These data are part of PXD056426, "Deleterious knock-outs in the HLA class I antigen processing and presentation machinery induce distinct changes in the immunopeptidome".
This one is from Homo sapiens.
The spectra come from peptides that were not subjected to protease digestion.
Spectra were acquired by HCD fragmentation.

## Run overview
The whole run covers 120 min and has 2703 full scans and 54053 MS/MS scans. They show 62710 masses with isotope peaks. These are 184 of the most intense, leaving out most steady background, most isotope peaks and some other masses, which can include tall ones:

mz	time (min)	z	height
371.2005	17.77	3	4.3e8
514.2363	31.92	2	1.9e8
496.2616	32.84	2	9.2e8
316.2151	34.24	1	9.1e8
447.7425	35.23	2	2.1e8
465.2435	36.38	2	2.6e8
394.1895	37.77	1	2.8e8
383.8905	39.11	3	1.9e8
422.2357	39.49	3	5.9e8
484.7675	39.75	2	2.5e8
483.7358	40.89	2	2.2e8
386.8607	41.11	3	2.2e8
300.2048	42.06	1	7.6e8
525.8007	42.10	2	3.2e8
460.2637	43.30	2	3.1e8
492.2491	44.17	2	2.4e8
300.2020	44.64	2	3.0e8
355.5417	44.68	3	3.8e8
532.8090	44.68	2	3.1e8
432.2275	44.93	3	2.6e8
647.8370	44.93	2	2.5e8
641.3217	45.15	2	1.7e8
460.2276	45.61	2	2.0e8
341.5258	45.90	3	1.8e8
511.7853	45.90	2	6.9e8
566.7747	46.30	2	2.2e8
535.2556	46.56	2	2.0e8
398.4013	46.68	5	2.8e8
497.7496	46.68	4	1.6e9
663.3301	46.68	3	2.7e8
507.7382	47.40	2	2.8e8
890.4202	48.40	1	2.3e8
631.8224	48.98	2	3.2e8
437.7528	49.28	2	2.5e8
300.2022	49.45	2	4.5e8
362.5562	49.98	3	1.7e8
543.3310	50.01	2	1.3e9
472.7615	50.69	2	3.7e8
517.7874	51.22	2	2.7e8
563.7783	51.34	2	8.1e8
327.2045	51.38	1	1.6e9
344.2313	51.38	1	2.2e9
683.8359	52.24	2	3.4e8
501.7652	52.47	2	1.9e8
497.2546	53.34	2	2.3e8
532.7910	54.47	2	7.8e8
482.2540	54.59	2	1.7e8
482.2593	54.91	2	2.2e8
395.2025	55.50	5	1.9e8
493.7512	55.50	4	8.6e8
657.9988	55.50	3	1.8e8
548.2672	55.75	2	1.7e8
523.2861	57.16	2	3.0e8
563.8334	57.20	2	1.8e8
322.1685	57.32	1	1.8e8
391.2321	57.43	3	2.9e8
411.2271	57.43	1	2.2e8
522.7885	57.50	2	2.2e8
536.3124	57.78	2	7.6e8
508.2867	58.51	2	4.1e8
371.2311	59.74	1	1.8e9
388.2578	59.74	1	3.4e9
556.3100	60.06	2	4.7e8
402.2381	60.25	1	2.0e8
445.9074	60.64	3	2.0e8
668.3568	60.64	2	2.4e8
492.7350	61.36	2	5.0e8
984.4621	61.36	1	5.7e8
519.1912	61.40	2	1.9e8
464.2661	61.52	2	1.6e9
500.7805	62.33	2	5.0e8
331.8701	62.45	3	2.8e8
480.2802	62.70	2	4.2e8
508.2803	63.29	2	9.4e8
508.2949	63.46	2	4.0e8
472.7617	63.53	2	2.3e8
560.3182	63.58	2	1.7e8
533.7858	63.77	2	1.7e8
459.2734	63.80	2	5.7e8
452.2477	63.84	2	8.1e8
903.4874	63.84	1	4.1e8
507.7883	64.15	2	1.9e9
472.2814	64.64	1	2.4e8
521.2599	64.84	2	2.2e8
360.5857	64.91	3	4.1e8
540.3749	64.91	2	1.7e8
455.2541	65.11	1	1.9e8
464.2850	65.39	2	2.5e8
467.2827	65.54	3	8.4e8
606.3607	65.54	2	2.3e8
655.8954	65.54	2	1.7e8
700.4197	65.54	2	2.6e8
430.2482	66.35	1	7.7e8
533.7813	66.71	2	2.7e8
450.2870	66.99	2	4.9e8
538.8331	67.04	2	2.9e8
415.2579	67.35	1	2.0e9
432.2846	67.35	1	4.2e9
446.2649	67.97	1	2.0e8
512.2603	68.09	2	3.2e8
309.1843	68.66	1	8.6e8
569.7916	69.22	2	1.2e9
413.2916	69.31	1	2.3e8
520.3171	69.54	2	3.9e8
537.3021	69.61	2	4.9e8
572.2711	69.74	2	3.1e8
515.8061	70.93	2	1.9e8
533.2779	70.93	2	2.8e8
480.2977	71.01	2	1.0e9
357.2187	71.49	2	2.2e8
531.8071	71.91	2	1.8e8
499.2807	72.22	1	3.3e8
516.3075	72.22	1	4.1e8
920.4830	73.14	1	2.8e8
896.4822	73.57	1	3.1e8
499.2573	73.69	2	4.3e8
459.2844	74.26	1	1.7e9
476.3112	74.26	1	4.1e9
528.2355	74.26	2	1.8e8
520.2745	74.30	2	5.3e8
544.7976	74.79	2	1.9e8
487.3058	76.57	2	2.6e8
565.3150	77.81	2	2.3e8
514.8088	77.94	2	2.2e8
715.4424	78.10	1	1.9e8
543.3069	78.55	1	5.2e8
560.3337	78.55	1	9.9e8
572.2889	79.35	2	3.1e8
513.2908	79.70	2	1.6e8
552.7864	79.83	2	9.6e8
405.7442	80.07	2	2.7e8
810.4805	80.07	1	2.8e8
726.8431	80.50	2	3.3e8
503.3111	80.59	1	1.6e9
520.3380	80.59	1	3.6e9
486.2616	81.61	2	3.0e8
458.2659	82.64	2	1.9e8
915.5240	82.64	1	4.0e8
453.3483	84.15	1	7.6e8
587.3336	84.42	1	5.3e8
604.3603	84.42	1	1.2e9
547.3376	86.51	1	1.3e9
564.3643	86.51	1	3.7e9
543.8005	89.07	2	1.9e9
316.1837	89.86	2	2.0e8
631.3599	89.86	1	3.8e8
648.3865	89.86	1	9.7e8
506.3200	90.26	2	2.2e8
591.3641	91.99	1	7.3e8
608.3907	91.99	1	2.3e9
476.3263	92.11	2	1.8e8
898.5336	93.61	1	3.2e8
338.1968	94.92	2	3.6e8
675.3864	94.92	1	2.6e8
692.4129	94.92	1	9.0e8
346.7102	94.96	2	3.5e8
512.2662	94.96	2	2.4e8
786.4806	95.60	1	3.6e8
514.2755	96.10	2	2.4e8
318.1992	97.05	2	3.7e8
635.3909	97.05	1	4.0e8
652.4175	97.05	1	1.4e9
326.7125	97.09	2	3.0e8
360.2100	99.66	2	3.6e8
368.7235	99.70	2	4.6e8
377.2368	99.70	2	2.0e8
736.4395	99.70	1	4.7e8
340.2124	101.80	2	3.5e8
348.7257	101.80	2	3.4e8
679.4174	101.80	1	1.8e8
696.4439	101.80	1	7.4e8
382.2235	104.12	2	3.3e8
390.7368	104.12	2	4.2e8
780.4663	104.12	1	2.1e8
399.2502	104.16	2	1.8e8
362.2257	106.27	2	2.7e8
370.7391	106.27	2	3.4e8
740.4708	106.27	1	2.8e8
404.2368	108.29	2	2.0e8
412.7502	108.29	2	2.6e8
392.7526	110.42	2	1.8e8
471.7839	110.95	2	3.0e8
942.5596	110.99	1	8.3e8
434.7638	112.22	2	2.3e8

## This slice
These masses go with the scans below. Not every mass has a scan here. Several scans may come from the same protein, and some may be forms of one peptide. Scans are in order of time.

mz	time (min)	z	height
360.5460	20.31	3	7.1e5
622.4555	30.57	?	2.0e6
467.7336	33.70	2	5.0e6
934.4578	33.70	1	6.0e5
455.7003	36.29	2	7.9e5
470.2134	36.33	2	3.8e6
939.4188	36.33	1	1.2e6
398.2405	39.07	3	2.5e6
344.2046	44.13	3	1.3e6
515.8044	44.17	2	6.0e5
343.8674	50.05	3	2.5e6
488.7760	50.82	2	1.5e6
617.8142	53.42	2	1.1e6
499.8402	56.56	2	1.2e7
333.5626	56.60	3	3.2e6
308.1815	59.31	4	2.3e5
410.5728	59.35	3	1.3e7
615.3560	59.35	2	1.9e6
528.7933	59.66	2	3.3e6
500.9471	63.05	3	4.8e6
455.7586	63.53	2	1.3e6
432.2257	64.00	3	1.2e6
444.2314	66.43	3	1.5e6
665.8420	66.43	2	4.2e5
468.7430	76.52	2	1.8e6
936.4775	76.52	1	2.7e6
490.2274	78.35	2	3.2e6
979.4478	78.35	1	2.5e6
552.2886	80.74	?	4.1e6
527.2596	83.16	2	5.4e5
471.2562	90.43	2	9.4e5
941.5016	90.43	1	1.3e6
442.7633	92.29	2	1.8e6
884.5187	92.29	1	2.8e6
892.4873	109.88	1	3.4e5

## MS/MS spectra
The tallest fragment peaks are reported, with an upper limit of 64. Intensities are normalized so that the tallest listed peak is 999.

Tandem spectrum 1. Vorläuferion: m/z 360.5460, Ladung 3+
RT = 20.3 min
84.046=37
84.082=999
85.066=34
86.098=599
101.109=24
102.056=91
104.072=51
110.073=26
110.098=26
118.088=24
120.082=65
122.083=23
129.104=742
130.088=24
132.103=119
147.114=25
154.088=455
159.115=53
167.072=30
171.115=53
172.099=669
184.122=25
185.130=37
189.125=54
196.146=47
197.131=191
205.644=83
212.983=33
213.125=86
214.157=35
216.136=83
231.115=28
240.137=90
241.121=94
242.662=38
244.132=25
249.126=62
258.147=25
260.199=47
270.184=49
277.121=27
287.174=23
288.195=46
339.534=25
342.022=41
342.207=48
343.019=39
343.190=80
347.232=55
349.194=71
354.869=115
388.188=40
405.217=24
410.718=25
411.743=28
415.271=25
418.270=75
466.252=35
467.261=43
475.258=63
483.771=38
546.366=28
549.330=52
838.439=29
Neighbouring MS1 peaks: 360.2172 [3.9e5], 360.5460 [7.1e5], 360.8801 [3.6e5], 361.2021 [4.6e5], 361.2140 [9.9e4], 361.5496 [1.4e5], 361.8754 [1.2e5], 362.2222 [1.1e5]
Peptide call: KEFEKASKI 99%
Peak labels: 132.10 y1, 260.20 y2, 347.23 y3, 418.27 y4, 546.37 y5, 411.74 y7^2, 258.15 b2, 405.22 b3, 410.72 b7^2, 467.26 y8-18^2, 240.14 b2-18, 241.12 b2-17, 388.19 b3-17, 466.25 b8-17^2, 101.11 a1, 354.87 p-17^3, 287.17 internal-KAS, 415.27 internal-KASK, 84.05 immonium E-18, 84.08 immonium K-17, 86.10 immonium L/I, 102.06 immonium E, 120.08 immonium F

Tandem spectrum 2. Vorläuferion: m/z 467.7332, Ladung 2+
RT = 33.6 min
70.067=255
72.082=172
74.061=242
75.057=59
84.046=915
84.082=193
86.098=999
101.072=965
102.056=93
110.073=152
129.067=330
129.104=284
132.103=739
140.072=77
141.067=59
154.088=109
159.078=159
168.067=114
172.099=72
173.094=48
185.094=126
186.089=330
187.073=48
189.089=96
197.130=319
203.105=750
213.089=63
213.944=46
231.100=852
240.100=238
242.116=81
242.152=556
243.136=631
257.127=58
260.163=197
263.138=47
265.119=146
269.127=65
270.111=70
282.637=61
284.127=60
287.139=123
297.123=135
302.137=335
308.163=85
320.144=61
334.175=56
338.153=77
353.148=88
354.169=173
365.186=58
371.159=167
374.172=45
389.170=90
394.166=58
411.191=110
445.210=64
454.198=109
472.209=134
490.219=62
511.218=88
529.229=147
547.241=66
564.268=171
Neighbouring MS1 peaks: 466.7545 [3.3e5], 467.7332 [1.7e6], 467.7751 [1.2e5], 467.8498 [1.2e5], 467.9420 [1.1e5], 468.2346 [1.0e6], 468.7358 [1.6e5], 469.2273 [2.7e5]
Peptide call: TEASTGQQL 99%
Peak labels: 132.10 y1, 260.16 y2, 231.10 b2, 302.14 b3, 389.17 b4, 490.22 b5, 547.24 b6, 242.15 y2-18, 243.14 y2-17, 213.09 b2-18, 284.13 b3-18, 371.16 b4-18, 472.21 b5-18, 529.23 b6-18, 74.06 a1, 203.11 a2, 141.07 internal-AS-18, 159.08 internal-AS, 186.09 internal-GQ, 189.09 internal-ST, 257.13 internal-QQ, 269.13 internal-TGQ-18, 287.14 internal-TGQ, 374.17 internal-STGQ, 84.05 immonium E-18, 86.10 immonium L/I, 101.07 immonium Q, 102.06 immonium E

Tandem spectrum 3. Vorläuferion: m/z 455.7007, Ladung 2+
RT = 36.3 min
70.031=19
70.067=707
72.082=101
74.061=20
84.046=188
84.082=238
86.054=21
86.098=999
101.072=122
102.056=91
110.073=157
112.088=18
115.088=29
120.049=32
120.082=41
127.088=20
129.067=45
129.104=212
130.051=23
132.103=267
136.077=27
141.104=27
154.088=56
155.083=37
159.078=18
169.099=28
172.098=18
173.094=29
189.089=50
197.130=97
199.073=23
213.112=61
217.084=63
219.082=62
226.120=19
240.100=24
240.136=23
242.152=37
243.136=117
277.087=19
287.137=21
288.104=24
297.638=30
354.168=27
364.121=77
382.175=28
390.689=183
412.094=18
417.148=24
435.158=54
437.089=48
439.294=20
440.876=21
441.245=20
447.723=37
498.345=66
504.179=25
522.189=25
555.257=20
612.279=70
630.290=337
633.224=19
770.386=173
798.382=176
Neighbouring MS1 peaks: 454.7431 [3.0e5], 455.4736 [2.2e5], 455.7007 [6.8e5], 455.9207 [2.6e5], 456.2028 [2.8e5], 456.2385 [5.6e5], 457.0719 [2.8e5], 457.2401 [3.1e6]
Peptide call: SEM(+15.99)ASEQL 99%
Peak labels: 132.10 y1, 217.08 b2, 364.12 b3, 435.16 b4, 522.19 b5, 242.15 y2-18, 243.14 y2-17, 199.07 b2-18, 417.15 b4-18, 504.18 b5-18, 633.22 b6-18, 189.09 a2, 84.05 immonium E-18, 86.10 immonium L/I, 101.07 immonium Q, 102.06 immonium E

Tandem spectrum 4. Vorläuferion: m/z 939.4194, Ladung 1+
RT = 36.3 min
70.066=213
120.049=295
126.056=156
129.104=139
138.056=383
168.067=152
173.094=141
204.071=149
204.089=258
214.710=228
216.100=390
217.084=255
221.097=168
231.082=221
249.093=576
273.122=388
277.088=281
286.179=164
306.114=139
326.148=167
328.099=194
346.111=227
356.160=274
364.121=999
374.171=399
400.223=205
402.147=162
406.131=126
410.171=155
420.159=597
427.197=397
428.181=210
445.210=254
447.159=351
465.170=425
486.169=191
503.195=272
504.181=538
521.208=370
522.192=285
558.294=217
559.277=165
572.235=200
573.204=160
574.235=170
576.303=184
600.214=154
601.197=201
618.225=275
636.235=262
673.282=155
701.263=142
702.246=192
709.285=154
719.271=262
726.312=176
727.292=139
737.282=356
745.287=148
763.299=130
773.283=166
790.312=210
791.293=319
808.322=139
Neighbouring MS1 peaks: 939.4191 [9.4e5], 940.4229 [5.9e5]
Peptide call: SEM(+15.99)TGNTAL 99%
Peak labels: 576.30 y6, 217.08 b2, 364.12 b3, 465.17 b4, 522.19 b5, 636.24 b6, 737.28 b7, 808.32 b8, 286.18 y3-18, 400.22 y4-18, 558.29 y6-18, 559.28 y6-17, 447.16 b4-18, 504.18 b5-18, 572.24 b6-64, 618.23 b6-18, 673.28 b7-64, 719.27 b7-18, 790.31 b8-18, 791.29 b8-17, 709.29 a7, 273.12 internal-TGN, 306.11 internal-M(+15.99)TG, 374.17 internal-TGNT, 420.16 internal-M(+15.99)TGN

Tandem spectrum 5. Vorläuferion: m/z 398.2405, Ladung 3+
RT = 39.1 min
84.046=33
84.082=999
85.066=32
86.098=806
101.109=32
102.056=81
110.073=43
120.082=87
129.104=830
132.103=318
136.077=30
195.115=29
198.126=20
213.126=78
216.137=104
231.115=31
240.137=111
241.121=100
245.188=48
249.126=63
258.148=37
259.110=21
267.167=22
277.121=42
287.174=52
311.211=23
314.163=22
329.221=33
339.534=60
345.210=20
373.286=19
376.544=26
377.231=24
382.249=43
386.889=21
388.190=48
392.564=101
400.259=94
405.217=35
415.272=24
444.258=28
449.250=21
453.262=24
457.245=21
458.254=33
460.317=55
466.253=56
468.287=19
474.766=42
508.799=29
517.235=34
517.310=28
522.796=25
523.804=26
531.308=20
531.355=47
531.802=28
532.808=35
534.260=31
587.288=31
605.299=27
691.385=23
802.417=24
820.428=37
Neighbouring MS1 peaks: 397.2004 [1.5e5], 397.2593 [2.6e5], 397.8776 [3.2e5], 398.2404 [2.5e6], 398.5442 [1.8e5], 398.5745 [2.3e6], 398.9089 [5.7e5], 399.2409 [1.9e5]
Compared with scan 1, the neutral mass is about 113.08 Da heavier. Shared peaks include that scan's b2, b3 and y1. Moved by the same mass, divided by the ion's charge: scan 1's y2 to 373.29 (y3 here), y3 to 460.32 (y4 here), y4 to 531.36 (y5 here), y7^2 to 468.29 (y8^2 here).
Peptide call: KEFEKASKIL 99%
Peak labels: 132.10 y1, 245.19 y2, 373.29 y3, 460.32 y4, 531.36 y5, 468.29 y8^2, 532.81 y9^2, 258.15 b2, 405.22 b3, 534.26 b4, 820.43 b7, 474.77 b8^2, 531.31 b9^2, 523.80 y9-18^2, 240.14 b2-18, 241.12 b2-17, 388.19 b3-17, 517.24 b4-17, 802.42 b7-18, 466.25 b8-17^2, 522.80 b9-17^2, 101.11 a1, 392.56 p-17^3, 198.13 internal-SK-18, 216.14 internal-SK, 249.13 internal-EF-28, 259.11 internal-EF-18, 277.12 internal-EF, 287.17 internal-KAS, 311.21 internal-SKI-18, 329.22 internal-SKI, 400.26 internal-ASKI, 415.27 internal-KASK, 84.05 immonium E-18, 84.08 immonium K-17, 86.10 immonium L/I, 102.06 immonium E, 120.08 immonium F

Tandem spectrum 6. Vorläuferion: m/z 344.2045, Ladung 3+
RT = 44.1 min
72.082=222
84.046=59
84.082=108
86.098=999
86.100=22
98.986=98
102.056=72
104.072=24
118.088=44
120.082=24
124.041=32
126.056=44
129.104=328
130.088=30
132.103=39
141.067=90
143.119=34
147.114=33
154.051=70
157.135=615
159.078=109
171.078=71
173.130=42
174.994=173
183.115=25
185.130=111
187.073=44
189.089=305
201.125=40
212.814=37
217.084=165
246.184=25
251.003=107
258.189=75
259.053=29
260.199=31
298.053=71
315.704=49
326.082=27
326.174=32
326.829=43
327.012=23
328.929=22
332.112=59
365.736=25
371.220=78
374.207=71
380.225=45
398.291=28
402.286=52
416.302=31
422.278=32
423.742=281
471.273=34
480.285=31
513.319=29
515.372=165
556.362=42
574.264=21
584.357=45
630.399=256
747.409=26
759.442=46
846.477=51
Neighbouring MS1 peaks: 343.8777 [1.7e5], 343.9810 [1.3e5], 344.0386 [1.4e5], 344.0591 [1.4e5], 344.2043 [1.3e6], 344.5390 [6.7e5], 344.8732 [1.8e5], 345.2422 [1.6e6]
Peptide call: ALSEDIRKV 99%
Peak labels: 118.09 y1, 246.18 y2, 402.29 y3, 515.37 y4, 258.19 y4^2, 630.40 y5, 315.70 y5^2, 759.44 y6, 380.23 y6^2, 846.48 y7, 423.74 y7^2, 480.29 y8^2, 185.13 b2, 371.22 y6-18^2, 157.14 a2, 173.13 internal-LS-28, 183.12 internal-LS-18, 189.09 internal-SE-28, 201.13 internal-LS, 217.08 internal-SE, 332.11 internal-SED, 398.29 internal-IRK, 513.32 internal-DIRK, 72.08 immonium V, 84.05 immonium E-18, 84.08 immonium K-17, 86.10 immonium L/I, 102.06 immonium E

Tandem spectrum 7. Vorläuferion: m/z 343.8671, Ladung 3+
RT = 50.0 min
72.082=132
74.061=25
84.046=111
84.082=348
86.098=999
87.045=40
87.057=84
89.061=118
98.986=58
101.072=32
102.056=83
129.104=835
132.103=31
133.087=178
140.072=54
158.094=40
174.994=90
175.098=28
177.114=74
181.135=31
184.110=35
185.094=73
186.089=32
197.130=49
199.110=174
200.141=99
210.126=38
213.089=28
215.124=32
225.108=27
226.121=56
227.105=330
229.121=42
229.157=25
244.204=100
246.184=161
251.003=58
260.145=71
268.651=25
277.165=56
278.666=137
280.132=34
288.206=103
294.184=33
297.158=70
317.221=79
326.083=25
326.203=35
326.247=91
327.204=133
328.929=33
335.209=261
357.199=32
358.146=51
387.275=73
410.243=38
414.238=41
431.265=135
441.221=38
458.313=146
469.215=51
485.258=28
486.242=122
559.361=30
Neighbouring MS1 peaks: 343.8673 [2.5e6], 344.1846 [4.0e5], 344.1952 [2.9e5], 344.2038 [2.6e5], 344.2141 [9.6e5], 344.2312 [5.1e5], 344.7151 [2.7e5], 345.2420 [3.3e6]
Peptide call: KMPEINAKV 99%
Peak labels: 246.18 y2, 317.22 y3, 431.27 y4, 260.15 b2, 357.20 b3, 486.24 b4, 229.16 y2-17, 414.24 y4-17, 469.22 b4-17, 358.15 internal-MPE, 72.08 immonium V, 84.05 immonium E-18, 84.08 immonium K-17, 86.10 immonium L/I, 87.06 immonium N, 102.06 immonium E

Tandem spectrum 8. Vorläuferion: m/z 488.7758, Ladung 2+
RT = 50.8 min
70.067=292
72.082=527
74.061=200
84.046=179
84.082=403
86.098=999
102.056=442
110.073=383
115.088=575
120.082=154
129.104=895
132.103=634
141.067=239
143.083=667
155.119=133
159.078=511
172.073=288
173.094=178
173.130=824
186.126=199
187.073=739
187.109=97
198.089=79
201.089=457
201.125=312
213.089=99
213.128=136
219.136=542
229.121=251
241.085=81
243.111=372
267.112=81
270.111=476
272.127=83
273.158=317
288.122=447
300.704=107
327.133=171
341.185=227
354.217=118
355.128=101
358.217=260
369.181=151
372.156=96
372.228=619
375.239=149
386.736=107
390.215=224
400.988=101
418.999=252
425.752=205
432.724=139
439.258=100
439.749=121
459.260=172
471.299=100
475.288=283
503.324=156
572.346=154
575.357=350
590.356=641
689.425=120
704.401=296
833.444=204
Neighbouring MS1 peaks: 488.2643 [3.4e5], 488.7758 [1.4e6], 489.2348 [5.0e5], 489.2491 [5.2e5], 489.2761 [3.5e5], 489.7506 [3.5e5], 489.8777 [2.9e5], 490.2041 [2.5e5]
Peptide call: GETVSGKVSL 99%
Peak labels: 132.10 y1, 219.14 y2, 503.32 y5, 590.36 y6, 689.43 y7, 187.07 b2, 288.12 b3, 201.13 y2-18, 572.35 y6-18, 386.74 y8-18^2, 270.11 b3-18, 369.18 b4-18, 159.08 a2, 273.16 internal-SGK, 372.23 internal-VSGK, 72.08 immonium V, 74.06 immonium T, 84.05 immonium E-18, 84.08 immonium K-17, 86.10 immonium L/I, 102.06 immonium E

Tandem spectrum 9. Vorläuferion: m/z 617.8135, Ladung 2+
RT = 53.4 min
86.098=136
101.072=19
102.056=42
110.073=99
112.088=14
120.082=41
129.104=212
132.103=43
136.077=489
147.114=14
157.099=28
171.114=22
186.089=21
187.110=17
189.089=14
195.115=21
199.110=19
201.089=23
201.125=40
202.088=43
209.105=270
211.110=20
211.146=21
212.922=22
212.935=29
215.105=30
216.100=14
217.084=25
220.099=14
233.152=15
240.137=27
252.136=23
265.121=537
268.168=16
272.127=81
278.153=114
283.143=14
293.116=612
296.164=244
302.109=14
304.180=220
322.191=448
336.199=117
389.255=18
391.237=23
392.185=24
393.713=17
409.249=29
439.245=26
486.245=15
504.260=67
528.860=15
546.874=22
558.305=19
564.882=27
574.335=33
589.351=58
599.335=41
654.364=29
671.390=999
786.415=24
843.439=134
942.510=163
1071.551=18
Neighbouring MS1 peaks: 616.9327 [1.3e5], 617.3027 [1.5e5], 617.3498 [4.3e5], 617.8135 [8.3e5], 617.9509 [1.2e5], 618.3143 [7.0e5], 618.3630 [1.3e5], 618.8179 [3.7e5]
Peptide call: YEVGDPGQRTL 99%
Peak labels: 132.10 y1, 233.15 y2, 389.26 y3, 574.34 y5, 671.39 y6, 336.20 y6^2, 786.42 y7, 393.71 y7^2, 843.44 y8, 942.51 y9, 1071.55 y10, 293.12 b2, 392.19 b3, 654.36 y6-17, 265.12 a2, 129.10 internal-VG-28, 157.10 internal-VG, 186.09 internal-GQ, 272.13 internal-VGD, 283.14 internal-PGQ, 439.25 internal-PGQR, 86.10 immonium L/I, 101.07 immonium Q, 102.06 immonium E, 112.09 immonium R-17, 136.08 immonium Y

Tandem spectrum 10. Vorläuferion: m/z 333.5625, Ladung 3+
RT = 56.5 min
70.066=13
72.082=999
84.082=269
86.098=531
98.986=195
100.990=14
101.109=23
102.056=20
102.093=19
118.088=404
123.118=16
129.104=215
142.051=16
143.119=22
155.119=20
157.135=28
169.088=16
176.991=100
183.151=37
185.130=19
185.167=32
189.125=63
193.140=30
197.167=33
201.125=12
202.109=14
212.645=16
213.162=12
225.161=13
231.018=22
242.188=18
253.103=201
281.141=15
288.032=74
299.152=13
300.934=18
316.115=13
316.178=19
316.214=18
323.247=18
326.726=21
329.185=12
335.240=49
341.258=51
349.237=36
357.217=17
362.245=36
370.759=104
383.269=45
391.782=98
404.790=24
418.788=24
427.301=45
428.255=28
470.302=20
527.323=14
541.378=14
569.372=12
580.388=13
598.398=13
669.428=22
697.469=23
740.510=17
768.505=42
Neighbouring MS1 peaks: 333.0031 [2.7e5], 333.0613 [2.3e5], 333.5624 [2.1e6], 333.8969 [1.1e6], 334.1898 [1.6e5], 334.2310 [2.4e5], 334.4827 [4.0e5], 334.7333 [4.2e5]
Peptide call: KLVKEVIAV 99%
Peak labels: 118.09 y1, 189.13 y2, 242.19 b2, 341.26 b3, 598.40 b5, 697.47 b6, 349.24 b6^2, 383.27 y4-18, 225.16 b2-17, 323.25 b3-18, 580.39 b5-18, 101.11 a1, 157.14 internal-IA-28, 185.13 internal-IA, 185.17 internal-LV-28, 213.16 internal-LV, 357.22 internal-VKE, 470.30 internal-LVKE, 72.08 immonium V, 84.08 immonium K-17, 86.10 immonium L/I, 102.06 immonium E

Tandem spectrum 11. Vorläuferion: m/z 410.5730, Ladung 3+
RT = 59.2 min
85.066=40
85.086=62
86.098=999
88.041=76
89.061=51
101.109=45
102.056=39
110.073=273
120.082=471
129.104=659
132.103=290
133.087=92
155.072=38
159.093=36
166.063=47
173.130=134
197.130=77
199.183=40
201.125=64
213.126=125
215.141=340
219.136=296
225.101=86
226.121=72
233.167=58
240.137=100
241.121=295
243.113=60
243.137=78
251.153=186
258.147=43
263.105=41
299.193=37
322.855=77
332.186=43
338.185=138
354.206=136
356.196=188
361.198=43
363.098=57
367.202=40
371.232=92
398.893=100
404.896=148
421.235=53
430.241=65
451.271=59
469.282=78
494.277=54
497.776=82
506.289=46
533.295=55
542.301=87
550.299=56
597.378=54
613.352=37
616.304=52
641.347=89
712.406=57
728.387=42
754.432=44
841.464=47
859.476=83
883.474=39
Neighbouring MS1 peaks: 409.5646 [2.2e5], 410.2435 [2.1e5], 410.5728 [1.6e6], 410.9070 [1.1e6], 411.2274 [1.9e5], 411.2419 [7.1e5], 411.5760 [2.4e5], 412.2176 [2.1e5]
Peptide call: KEIFDKIHSL 99%
Peak labels: 132.10 y1, 219.14 y2, 356.20 y3, 469.28 y4, 597.38 y5, 299.19 y5^2, 712.41 y6, 859.48 y7, 430.24 y7^2, 258.15 b2, 371.23 b3, 506.29 b8^2, 201.13 y2-18, 338.19 y3-18, 451.27 y4-18, 841.46 y7-18, 421.24 y7-18^2, 542.30 y9-18^2, 240.14 b2-18, 241.12 b2-17, 354.21 b3-17, 616.30 b5-17, 497.78 b8-17^2, 101.11 a1, 404.90 p-17^3, 215.14 internal-EI-28, 225.10 internal-HS, 243.14 internal-EI, 251.15 internal-IH, 263.11 internal-FD, 494.28 internal-DKIH, 86.10 immonium L/I, 88.04 immonium D, 102.06 immonium E, 110.07 immonium H, 120.08 immonium F

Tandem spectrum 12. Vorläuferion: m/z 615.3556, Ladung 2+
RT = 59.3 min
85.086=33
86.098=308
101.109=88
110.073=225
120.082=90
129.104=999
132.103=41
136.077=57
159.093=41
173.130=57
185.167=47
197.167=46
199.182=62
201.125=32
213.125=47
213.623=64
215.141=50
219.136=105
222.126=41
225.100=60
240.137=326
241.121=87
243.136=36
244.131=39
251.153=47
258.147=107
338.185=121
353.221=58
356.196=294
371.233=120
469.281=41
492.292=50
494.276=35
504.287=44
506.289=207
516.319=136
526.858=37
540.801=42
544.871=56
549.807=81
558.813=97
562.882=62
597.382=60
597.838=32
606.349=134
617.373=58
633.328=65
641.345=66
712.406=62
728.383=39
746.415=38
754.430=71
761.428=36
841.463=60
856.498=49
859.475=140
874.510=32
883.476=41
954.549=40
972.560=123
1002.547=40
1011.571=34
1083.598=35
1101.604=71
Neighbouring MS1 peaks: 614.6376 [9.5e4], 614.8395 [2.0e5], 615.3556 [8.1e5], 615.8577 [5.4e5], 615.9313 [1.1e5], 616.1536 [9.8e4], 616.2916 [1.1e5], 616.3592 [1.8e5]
The same neutral mass as scan 11, at another charge and at about the same time. The peaks in common include scan 11's b8^2, y1, y2, y3, y4, y5, y6 and y7.
Peptide call: KEIFDKIHSL 99%
Peak labels: 132.10 y1, 219.14 y2, 356.20 y3, 469.28 y4, 597.38 y5, 712.41 y6, 859.48 y7, 972.56 y8, 1101.60 y9, 258.15 b2, 371.23 b3, 633.33 b5, 761.43 b6, 874.51 b7, 1011.57 b8, 506.29 b8^2, 549.81 b9^2, 201.13 y2-18, 338.19 y3-18, 841.46 y7-18, 954.55 y8-18, 1083.60 y9-18, 240.14 b2-18, 241.12 b2-17, 353.22 b3-18, 856.50 b7-18, 540.80 b9-18^2, 101.11 a1, 606.35 p-18^2, 215.14 internal-EI-28, 225.10 internal-HS, 243.14 internal-EI, 244.13 internal-DK, 251.15 internal-IH, 494.28 internal-DKIH, 504.29 internal-IFDK, 86.10 immonium L/I, 110.07 immonium H, 120.08 immonium F

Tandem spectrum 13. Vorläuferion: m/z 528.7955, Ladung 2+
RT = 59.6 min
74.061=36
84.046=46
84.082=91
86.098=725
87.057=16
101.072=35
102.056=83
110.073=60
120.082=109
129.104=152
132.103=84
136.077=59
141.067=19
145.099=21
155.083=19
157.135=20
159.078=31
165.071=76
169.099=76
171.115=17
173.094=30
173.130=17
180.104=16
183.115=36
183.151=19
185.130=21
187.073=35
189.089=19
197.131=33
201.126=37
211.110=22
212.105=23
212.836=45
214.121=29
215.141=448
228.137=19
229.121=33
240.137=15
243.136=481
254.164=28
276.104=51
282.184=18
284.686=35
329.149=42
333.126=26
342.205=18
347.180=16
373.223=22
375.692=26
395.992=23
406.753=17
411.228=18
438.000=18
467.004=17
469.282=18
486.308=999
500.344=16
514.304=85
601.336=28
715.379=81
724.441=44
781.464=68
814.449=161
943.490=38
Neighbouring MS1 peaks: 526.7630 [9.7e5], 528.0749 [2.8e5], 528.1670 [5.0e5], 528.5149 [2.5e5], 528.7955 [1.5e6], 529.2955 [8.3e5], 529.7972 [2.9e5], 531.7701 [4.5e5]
Peptide call: LEVNDPRTL 99%
Peak labels: 132.10 y1, 486.31 y4, 601.34 y5, 715.38 y6, 814.45 y7, 943.49 y8, 243.14 b2, 342.21 b3, 469.28 y4-17, 215.14 a2, 201.13 internal-EV-28, 211.11 internal-EV-18, 214.12 internal-VN, 229.12 internal-EV, 254.16 internal-PR, 329.15 internal-VND, 74.06 immonium T, 84.05 immonium E-18, 86.10 immonium L/I, 87.06 immonium N, 102.06 immonium E

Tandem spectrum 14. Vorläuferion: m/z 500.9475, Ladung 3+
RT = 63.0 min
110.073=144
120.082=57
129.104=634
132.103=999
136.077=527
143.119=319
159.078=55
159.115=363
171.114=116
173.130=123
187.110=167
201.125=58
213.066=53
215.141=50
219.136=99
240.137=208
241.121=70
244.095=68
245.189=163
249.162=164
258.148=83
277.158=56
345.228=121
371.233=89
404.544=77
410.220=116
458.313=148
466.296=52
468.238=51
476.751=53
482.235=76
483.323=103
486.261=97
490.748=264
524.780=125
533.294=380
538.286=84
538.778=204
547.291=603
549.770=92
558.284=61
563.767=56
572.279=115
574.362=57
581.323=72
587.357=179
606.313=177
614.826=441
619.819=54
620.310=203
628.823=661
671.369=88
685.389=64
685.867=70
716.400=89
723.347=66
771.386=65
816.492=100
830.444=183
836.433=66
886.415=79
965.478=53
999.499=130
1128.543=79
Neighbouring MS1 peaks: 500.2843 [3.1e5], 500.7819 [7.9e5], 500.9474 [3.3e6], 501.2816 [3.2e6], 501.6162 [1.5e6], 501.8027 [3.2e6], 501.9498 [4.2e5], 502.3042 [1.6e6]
Peptide call: KEIDKNDHLYIL 99%
Peak labels: 132.10 y1, 245.19 y2, 258.15 b2, 371.23 b3, 486.26 b4, 490.75 b8^2, 547.29 b9^2, 628.82 b10^2, 240.14 b2-18, 241.12 b2-17, 482.24 b8-17^2, 538.29 b9-18^2, 538.78 b9-17^2, 619.82 b10-18^2, 620.31 b10-17^2, 249.16 internal-LY-28, 277.16 internal-LY, 110.07 immonium H, 136.08 immonium Y
Looks chimeric with: GLNEEIARV [z=2] - 171.11 b2, 345.23 y3, 458.31 y4, 587.36 y5, 716.40 y6, 830.44 y7

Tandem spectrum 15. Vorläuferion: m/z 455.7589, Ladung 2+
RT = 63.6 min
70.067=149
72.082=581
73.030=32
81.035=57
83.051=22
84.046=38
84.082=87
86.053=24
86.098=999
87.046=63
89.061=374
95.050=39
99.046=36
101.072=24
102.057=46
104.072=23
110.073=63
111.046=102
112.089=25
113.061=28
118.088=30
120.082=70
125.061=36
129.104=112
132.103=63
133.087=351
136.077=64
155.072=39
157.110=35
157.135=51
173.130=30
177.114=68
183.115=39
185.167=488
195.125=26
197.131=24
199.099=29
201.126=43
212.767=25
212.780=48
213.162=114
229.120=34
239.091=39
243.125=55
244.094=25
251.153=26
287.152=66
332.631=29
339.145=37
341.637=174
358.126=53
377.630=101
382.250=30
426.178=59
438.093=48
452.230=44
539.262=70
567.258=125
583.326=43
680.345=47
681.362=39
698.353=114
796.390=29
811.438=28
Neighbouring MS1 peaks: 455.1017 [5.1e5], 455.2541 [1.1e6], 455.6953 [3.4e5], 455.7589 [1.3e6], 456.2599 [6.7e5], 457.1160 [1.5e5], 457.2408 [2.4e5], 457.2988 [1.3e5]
Peptide call: VLDGSGHIL 99%
Peak labels: 132.10 y1, 382.25 y3, 583.33 y6, 698.35 y7, 811.44 y8, 213.16 b2, 680.35 y7-18, 185.17 a2, 201.13 internal-LD-28, 229.12 internal-LD, 251.15 internal-HI, 339.15 internal-GSGH, 72.08 immonium V, 86.10 immonium L/I, 110.07 immonium H

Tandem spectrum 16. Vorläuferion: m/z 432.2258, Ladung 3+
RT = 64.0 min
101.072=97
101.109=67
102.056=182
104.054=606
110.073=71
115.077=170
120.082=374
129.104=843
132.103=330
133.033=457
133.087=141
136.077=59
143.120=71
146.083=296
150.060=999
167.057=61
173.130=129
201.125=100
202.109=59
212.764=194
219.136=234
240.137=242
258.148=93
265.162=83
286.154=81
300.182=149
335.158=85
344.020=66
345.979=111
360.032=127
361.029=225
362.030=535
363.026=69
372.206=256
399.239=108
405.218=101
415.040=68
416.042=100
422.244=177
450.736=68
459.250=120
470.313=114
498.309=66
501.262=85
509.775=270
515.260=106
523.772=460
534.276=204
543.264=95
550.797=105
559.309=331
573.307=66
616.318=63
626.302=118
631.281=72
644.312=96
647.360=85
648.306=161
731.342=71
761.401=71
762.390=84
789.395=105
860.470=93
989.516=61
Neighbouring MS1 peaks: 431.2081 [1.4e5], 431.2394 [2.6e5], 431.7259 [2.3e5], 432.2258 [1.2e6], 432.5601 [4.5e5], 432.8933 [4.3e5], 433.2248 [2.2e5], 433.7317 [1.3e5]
Peptide call: KEFQDLREVM 99%
Peak labels: 150.06 y1, 534.28 y4, 647.36 y5, 762.39 y6, 258.15 b2, 405.22 b3, 648.31 b5, 459.25 b7^2, 523.77 b8^2, 573.31 b9^2, 240.14 b2-18, 631.28 b5-17, 450.74 b7-17^2, 101.11 a1, 399.24 internal-LRE, 498.31 internal-LREV, 101.07 immonium Q, 102.06 immonium E, 104.05 immonium M, 120.08 immonium F

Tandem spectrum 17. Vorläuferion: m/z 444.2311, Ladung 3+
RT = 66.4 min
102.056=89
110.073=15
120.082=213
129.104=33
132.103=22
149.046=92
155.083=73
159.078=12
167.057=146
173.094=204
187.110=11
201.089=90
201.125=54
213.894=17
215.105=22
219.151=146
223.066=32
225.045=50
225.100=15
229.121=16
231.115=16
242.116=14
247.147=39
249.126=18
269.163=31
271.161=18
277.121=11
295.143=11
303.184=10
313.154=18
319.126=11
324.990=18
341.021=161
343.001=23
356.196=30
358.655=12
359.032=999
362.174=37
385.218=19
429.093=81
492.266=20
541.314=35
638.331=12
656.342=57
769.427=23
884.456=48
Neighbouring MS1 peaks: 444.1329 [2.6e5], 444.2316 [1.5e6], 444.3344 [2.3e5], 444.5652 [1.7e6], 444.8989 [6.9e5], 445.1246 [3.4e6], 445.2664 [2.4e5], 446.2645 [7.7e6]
Peptide call: AEFVDIDGKSHL 99%
Peak labels: 132.10 y1, 269.16 y2, 356.20 y3, 541.31 y5, 271.16 y5^2, 656.34 y6, 769.43 y7, 385.22 y7^2, 884.46 y8, 492.27 y9^2, 201.09 b2, 638.33 y6-18, 173.09 a2, 362.17 internal-FVD, 102.06 immonium E, 110.07 immonium H, 120.08 immonium F

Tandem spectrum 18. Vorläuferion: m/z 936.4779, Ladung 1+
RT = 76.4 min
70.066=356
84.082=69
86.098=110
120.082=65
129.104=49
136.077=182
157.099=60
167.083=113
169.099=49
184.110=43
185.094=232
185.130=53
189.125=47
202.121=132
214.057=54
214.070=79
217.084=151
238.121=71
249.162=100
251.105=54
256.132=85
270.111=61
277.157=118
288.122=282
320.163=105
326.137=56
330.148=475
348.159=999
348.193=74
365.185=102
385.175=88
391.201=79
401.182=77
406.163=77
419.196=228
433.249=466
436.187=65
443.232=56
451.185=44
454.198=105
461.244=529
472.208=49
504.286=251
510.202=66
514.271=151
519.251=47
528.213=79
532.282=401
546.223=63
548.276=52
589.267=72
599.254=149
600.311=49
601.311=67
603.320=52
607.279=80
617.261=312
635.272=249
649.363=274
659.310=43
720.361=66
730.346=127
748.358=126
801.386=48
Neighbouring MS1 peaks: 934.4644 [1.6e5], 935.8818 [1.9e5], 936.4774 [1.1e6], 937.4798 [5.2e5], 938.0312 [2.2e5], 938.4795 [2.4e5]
Peptide call: SEAPSYIAV 99%
Peak labels: 189.13 y2, 649.36 y6, 217.08 b2, 288.12 b3, 385.18 b4, 472.21 b5, 635.27 b6, 748.36 b7, 454.20 b5-18, 617.26 b6-18, 730.35 b7-18, 801.39 b8-18, 607.28 a6, 720.36 a7, 238.12 internal-APS-18, 256.13 internal-APS, 330.15 internal-PSY-18, 348.16 internal-PSY, 348.19 internal-YIA, 419.20 internal-APSY, 461.24 internal-PSYI, 532.28 internal-PSYIA, 70.07 immonium P, 86.10 immonium L/I, 136.08 immonium Y

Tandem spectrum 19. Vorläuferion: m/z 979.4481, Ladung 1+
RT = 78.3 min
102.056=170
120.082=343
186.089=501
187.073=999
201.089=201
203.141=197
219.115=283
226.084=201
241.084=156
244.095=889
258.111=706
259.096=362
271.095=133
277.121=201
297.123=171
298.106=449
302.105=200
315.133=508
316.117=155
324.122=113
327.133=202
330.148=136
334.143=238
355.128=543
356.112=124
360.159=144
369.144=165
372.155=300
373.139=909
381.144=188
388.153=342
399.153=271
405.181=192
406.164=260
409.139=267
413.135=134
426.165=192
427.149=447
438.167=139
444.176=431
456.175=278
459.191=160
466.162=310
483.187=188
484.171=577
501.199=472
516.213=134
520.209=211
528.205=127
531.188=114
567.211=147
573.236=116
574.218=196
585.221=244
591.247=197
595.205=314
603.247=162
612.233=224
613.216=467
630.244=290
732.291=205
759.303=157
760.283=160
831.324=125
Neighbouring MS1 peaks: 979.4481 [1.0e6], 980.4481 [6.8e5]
Peptide call: GEANEEFAL 99%
Peak labels: 203.14 y2, 187.07 b2, 258.11 b3, 372.16 b4, 501.20 b5, 630.24 b6, 355.13 b4-17, 483.19 b5-18, 484.17 b5-17, 612.23 b6-18, 613.22 b6-17, 759.30 b7-18, 760.28 b7-17, 831.32 b8-17, 297.12 internal-EAN-18, 315.13 internal-EAN, 373.14 internal-NEE, 388.15 internal-EEF-18, 406.16 internal-EEF, 444.18 internal-EANE, 520.21 internal-NEEF, 102.06 immonium E, 120.08 immonium F

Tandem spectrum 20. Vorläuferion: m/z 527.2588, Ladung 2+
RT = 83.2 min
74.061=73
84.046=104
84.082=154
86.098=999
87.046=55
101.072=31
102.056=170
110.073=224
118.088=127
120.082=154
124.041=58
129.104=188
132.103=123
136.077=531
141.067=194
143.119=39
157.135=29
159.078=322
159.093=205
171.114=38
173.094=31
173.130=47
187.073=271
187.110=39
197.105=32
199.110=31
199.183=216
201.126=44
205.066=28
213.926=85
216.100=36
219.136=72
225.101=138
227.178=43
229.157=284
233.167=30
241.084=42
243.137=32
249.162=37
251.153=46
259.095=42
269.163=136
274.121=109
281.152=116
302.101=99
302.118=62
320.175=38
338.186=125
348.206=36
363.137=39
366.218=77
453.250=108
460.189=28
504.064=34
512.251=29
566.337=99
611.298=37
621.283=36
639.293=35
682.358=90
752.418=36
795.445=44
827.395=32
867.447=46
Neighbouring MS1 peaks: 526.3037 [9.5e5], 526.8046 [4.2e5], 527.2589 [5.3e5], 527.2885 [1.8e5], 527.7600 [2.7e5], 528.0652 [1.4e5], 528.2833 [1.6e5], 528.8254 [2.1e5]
Peptide call: GEDWLSHPL 99%
Peak labels: 132.10 y1, 229.16 y2, 366.22 y3, 453.25 y4, 566.34 y5, 752.42 y6, 867.45 y7, 187.07 b2, 302.10 b3, 348.21 y3-18, 159.08 a2, 173.13 internal-LS-28, 197.11 internal-SH-28, 201.13 internal-LS, 225.10 internal-SH, 274.12 internal-DW-28, 302.12 internal-DW, 320.18 internal-LSH-18, 338.19 internal-LSH, 84.05 immonium E-18, 86.10 immonium L/I, 102.06 immonium E, 110.07 immonium H, 159.09 immonium W

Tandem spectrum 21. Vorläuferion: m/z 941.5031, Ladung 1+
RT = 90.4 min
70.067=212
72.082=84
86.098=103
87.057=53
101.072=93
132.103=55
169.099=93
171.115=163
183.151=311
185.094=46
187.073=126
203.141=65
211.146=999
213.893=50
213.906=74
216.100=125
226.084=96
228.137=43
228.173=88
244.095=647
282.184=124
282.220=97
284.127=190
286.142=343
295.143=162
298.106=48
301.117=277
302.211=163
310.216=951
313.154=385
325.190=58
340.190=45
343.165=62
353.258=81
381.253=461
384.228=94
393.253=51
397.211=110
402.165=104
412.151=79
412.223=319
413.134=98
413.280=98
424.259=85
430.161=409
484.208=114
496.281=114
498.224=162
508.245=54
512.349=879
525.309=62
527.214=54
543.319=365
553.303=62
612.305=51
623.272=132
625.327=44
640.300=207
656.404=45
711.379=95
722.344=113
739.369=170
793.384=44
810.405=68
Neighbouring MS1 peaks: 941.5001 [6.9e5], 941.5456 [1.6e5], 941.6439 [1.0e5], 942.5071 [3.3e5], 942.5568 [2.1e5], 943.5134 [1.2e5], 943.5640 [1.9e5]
Peptide call: NEGEPLVAL 99%
Peak labels: 132.10 y1, 203.14 y2, 302.21 y3, 512.35 y5, 244.10 b2, 301.12 b3, 430.16 b4, 527.21 b5, 640.30 b6, 739.37 b7, 810.41 b8, 412.15 b4-18, 413.13 b4-17, 623.27 b6-17, 722.34 b7-17, 793.38 b8-17, 87.06 a1, 216.10 a2, 402.17 a4, 612.31 a6, 711.38 a7, 284.13 internal-GEP, 310.22 internal-PLV, 340.19 internal-EPL, 381.25 internal-PLVA, 397.21 internal-GEPL, 70.07 immonium P, 72.08 immonium V, 86.10 immonium L/I

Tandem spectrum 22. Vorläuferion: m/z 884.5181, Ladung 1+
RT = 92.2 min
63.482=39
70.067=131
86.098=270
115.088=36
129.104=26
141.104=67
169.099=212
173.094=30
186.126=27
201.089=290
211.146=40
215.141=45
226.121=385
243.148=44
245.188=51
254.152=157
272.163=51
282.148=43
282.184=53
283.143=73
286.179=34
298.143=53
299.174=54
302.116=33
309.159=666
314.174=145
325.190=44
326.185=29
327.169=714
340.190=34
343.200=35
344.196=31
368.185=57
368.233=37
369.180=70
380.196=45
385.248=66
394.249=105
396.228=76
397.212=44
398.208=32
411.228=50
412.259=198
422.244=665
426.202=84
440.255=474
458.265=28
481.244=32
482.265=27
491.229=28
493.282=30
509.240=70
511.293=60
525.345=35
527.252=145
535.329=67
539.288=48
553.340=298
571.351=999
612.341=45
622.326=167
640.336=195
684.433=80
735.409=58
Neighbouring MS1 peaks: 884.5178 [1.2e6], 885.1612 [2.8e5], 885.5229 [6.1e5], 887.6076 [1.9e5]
Peptide call: AEIPAGTIL 99%
Peak labels: 245.19 y2, 571.35 y6, 684.43 y7, 201.09 b2, 314.17 b3, 411.23 b4, 482.27 b5, 539.29 b6, 640.34 b7, 385.25 y4-18, 553.34 y6-18, 622.33 b7-18, 735.41 b8-18, 173.09 a2, 286.18 a3, 511.29 a6, 612.34 a7, 226.12 internal-PAG, 254.15 internal-GTI-18, 272.16 internal-GTI, 282.18 internal-IPA, 327.17 internal-PAGT, 340.19 internal-EIP, 343.20 internal-AGTI, 440.26 internal-PAGTI, 70.07 immonium P, 86.10 immonium L/I

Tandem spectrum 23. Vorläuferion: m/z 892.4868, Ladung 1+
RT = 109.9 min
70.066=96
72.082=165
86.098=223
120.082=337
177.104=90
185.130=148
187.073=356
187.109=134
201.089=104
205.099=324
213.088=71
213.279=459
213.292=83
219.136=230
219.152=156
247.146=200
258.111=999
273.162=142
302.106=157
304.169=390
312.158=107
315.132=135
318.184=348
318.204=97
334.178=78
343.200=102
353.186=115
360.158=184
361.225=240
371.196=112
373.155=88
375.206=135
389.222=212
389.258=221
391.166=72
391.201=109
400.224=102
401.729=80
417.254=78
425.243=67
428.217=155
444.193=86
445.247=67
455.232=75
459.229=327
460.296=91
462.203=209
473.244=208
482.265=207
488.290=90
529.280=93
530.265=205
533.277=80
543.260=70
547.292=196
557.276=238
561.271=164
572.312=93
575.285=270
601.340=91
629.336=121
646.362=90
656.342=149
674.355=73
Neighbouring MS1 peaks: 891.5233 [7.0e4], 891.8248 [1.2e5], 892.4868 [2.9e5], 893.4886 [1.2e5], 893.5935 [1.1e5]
Peptide call: GEALGFVSL 99%
Peak labels: 219.14 y2, 318.20 y3, 187.07 b2, 258.11 b3, 371.20 b4, 428.22 b5, 575.29 b6, 674.36 b7, 353.19 b4-18, 557.28 b6-18, 656.34 b7-18, 343.20 a4, 400.22 a5, 547.29 a6, 646.36 a7, 304.17 internal-GFV, 318.18 internal-LGF, 334.18 internal-FVS, 389.22 internal-ALGF, 391.20 internal-GFVS, 417.25 internal-LGFV, 72.08 immonium V, 86.10 immonium L/I, 120.08 immonium F

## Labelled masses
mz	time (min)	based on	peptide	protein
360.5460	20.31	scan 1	KEFEKASKI	TERF2
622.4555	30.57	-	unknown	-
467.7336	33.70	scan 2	TEASTGQQL	MCMBP
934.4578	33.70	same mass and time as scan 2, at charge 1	TEASTGQQL	MCMBP
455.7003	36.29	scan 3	SEM(+15.99)ASEQL	GLE1
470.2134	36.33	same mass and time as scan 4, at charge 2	SEM(+15.99)TGNTAL	AKAP1
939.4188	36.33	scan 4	SEM(+15.99)TGNTAL	AKAP1
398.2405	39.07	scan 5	KEFEKASKIL	TERF2
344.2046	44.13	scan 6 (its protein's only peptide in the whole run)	ALSEDIRKV	CROCC (rests on one peptide)
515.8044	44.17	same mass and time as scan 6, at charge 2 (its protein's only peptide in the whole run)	ALSEDIRKV	CROCC (rests on one peptide)
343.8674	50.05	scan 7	KMPEINAKV	HERPUD1
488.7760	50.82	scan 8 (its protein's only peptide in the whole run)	GETVSGKVSL	VPS26B (rests on one peptide)
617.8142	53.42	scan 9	YEVGDPGQRTL	ARID1A
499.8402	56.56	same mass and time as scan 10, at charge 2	KLVKEVIAV	ETFB
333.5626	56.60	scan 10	KLVKEVIAV	ETFB
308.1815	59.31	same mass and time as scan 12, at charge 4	KEIFDKIHSL	GLE1
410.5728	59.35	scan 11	KEIFDKIHSL	GLE1
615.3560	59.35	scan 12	KEIFDKIHSL	GLE1
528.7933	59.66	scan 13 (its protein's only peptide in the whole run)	LEVNDPRTL	PPP2R3A (rests on one peptide)
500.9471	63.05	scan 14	KEIDKNDHLYIL	MAGED2
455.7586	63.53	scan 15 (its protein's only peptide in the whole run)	VLDGSGHIL	PMS1 (rests on one peptide)
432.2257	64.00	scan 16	KEFQDLREVM	GLE1
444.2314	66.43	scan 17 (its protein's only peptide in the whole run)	AEFVDIDGKSHL	LGI2 (rests on one peptide)
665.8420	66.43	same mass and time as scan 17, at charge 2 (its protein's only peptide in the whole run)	AEFVDIDGKSHL	LGI2 (rests on one peptide)
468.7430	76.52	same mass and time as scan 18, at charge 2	SEAPSYIAV	SCML2
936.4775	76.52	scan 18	SEAPSYIAV	SCML2
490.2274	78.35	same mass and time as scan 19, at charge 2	GEANEEFAL	AUP1
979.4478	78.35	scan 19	GEANEEFAL	AUP1
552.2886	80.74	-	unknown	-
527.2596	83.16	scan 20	GEDWLSHPL	MCMBP
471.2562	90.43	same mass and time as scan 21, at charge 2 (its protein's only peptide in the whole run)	NEGEPLVAL	ETFDH (rests on one peptide)
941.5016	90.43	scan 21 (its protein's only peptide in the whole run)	NEGEPLVAL	ETFDH (rests on one peptide)
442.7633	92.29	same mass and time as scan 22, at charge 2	AEIPAGTIL	POP1
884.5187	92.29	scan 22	AEIPAGTIL	POP1
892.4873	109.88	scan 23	GEALGFVSL	POP1

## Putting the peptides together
- Scans 1 and 5: 2 peptides of Telomeric repeat-binding factor 2 (TERF2, Q15554). These scans cover residues 211-220 of its 542 residues.
- Scans 2 and 20: 2 peptides of Mini-chromosome maintenance complex-binding protein (MCMBP, Q9BTE3). These scans cover residues 4-12 and 208-216 of its 642 residues.
- Scans 3, 11, 12 and 16: 3 peptides of mRNA export factor GLE1 (GLE1, Q53GS7). These scans cover residues 162-169, 182-191 and 442-451 of its 698 residues.
- Scans 22 and 23: 2 peptides of Ribonucleases P/MRP protein subunit POP1 (POP1, Q99575). These scans cover residues 497-505 and 979-987 of its 1024 residues.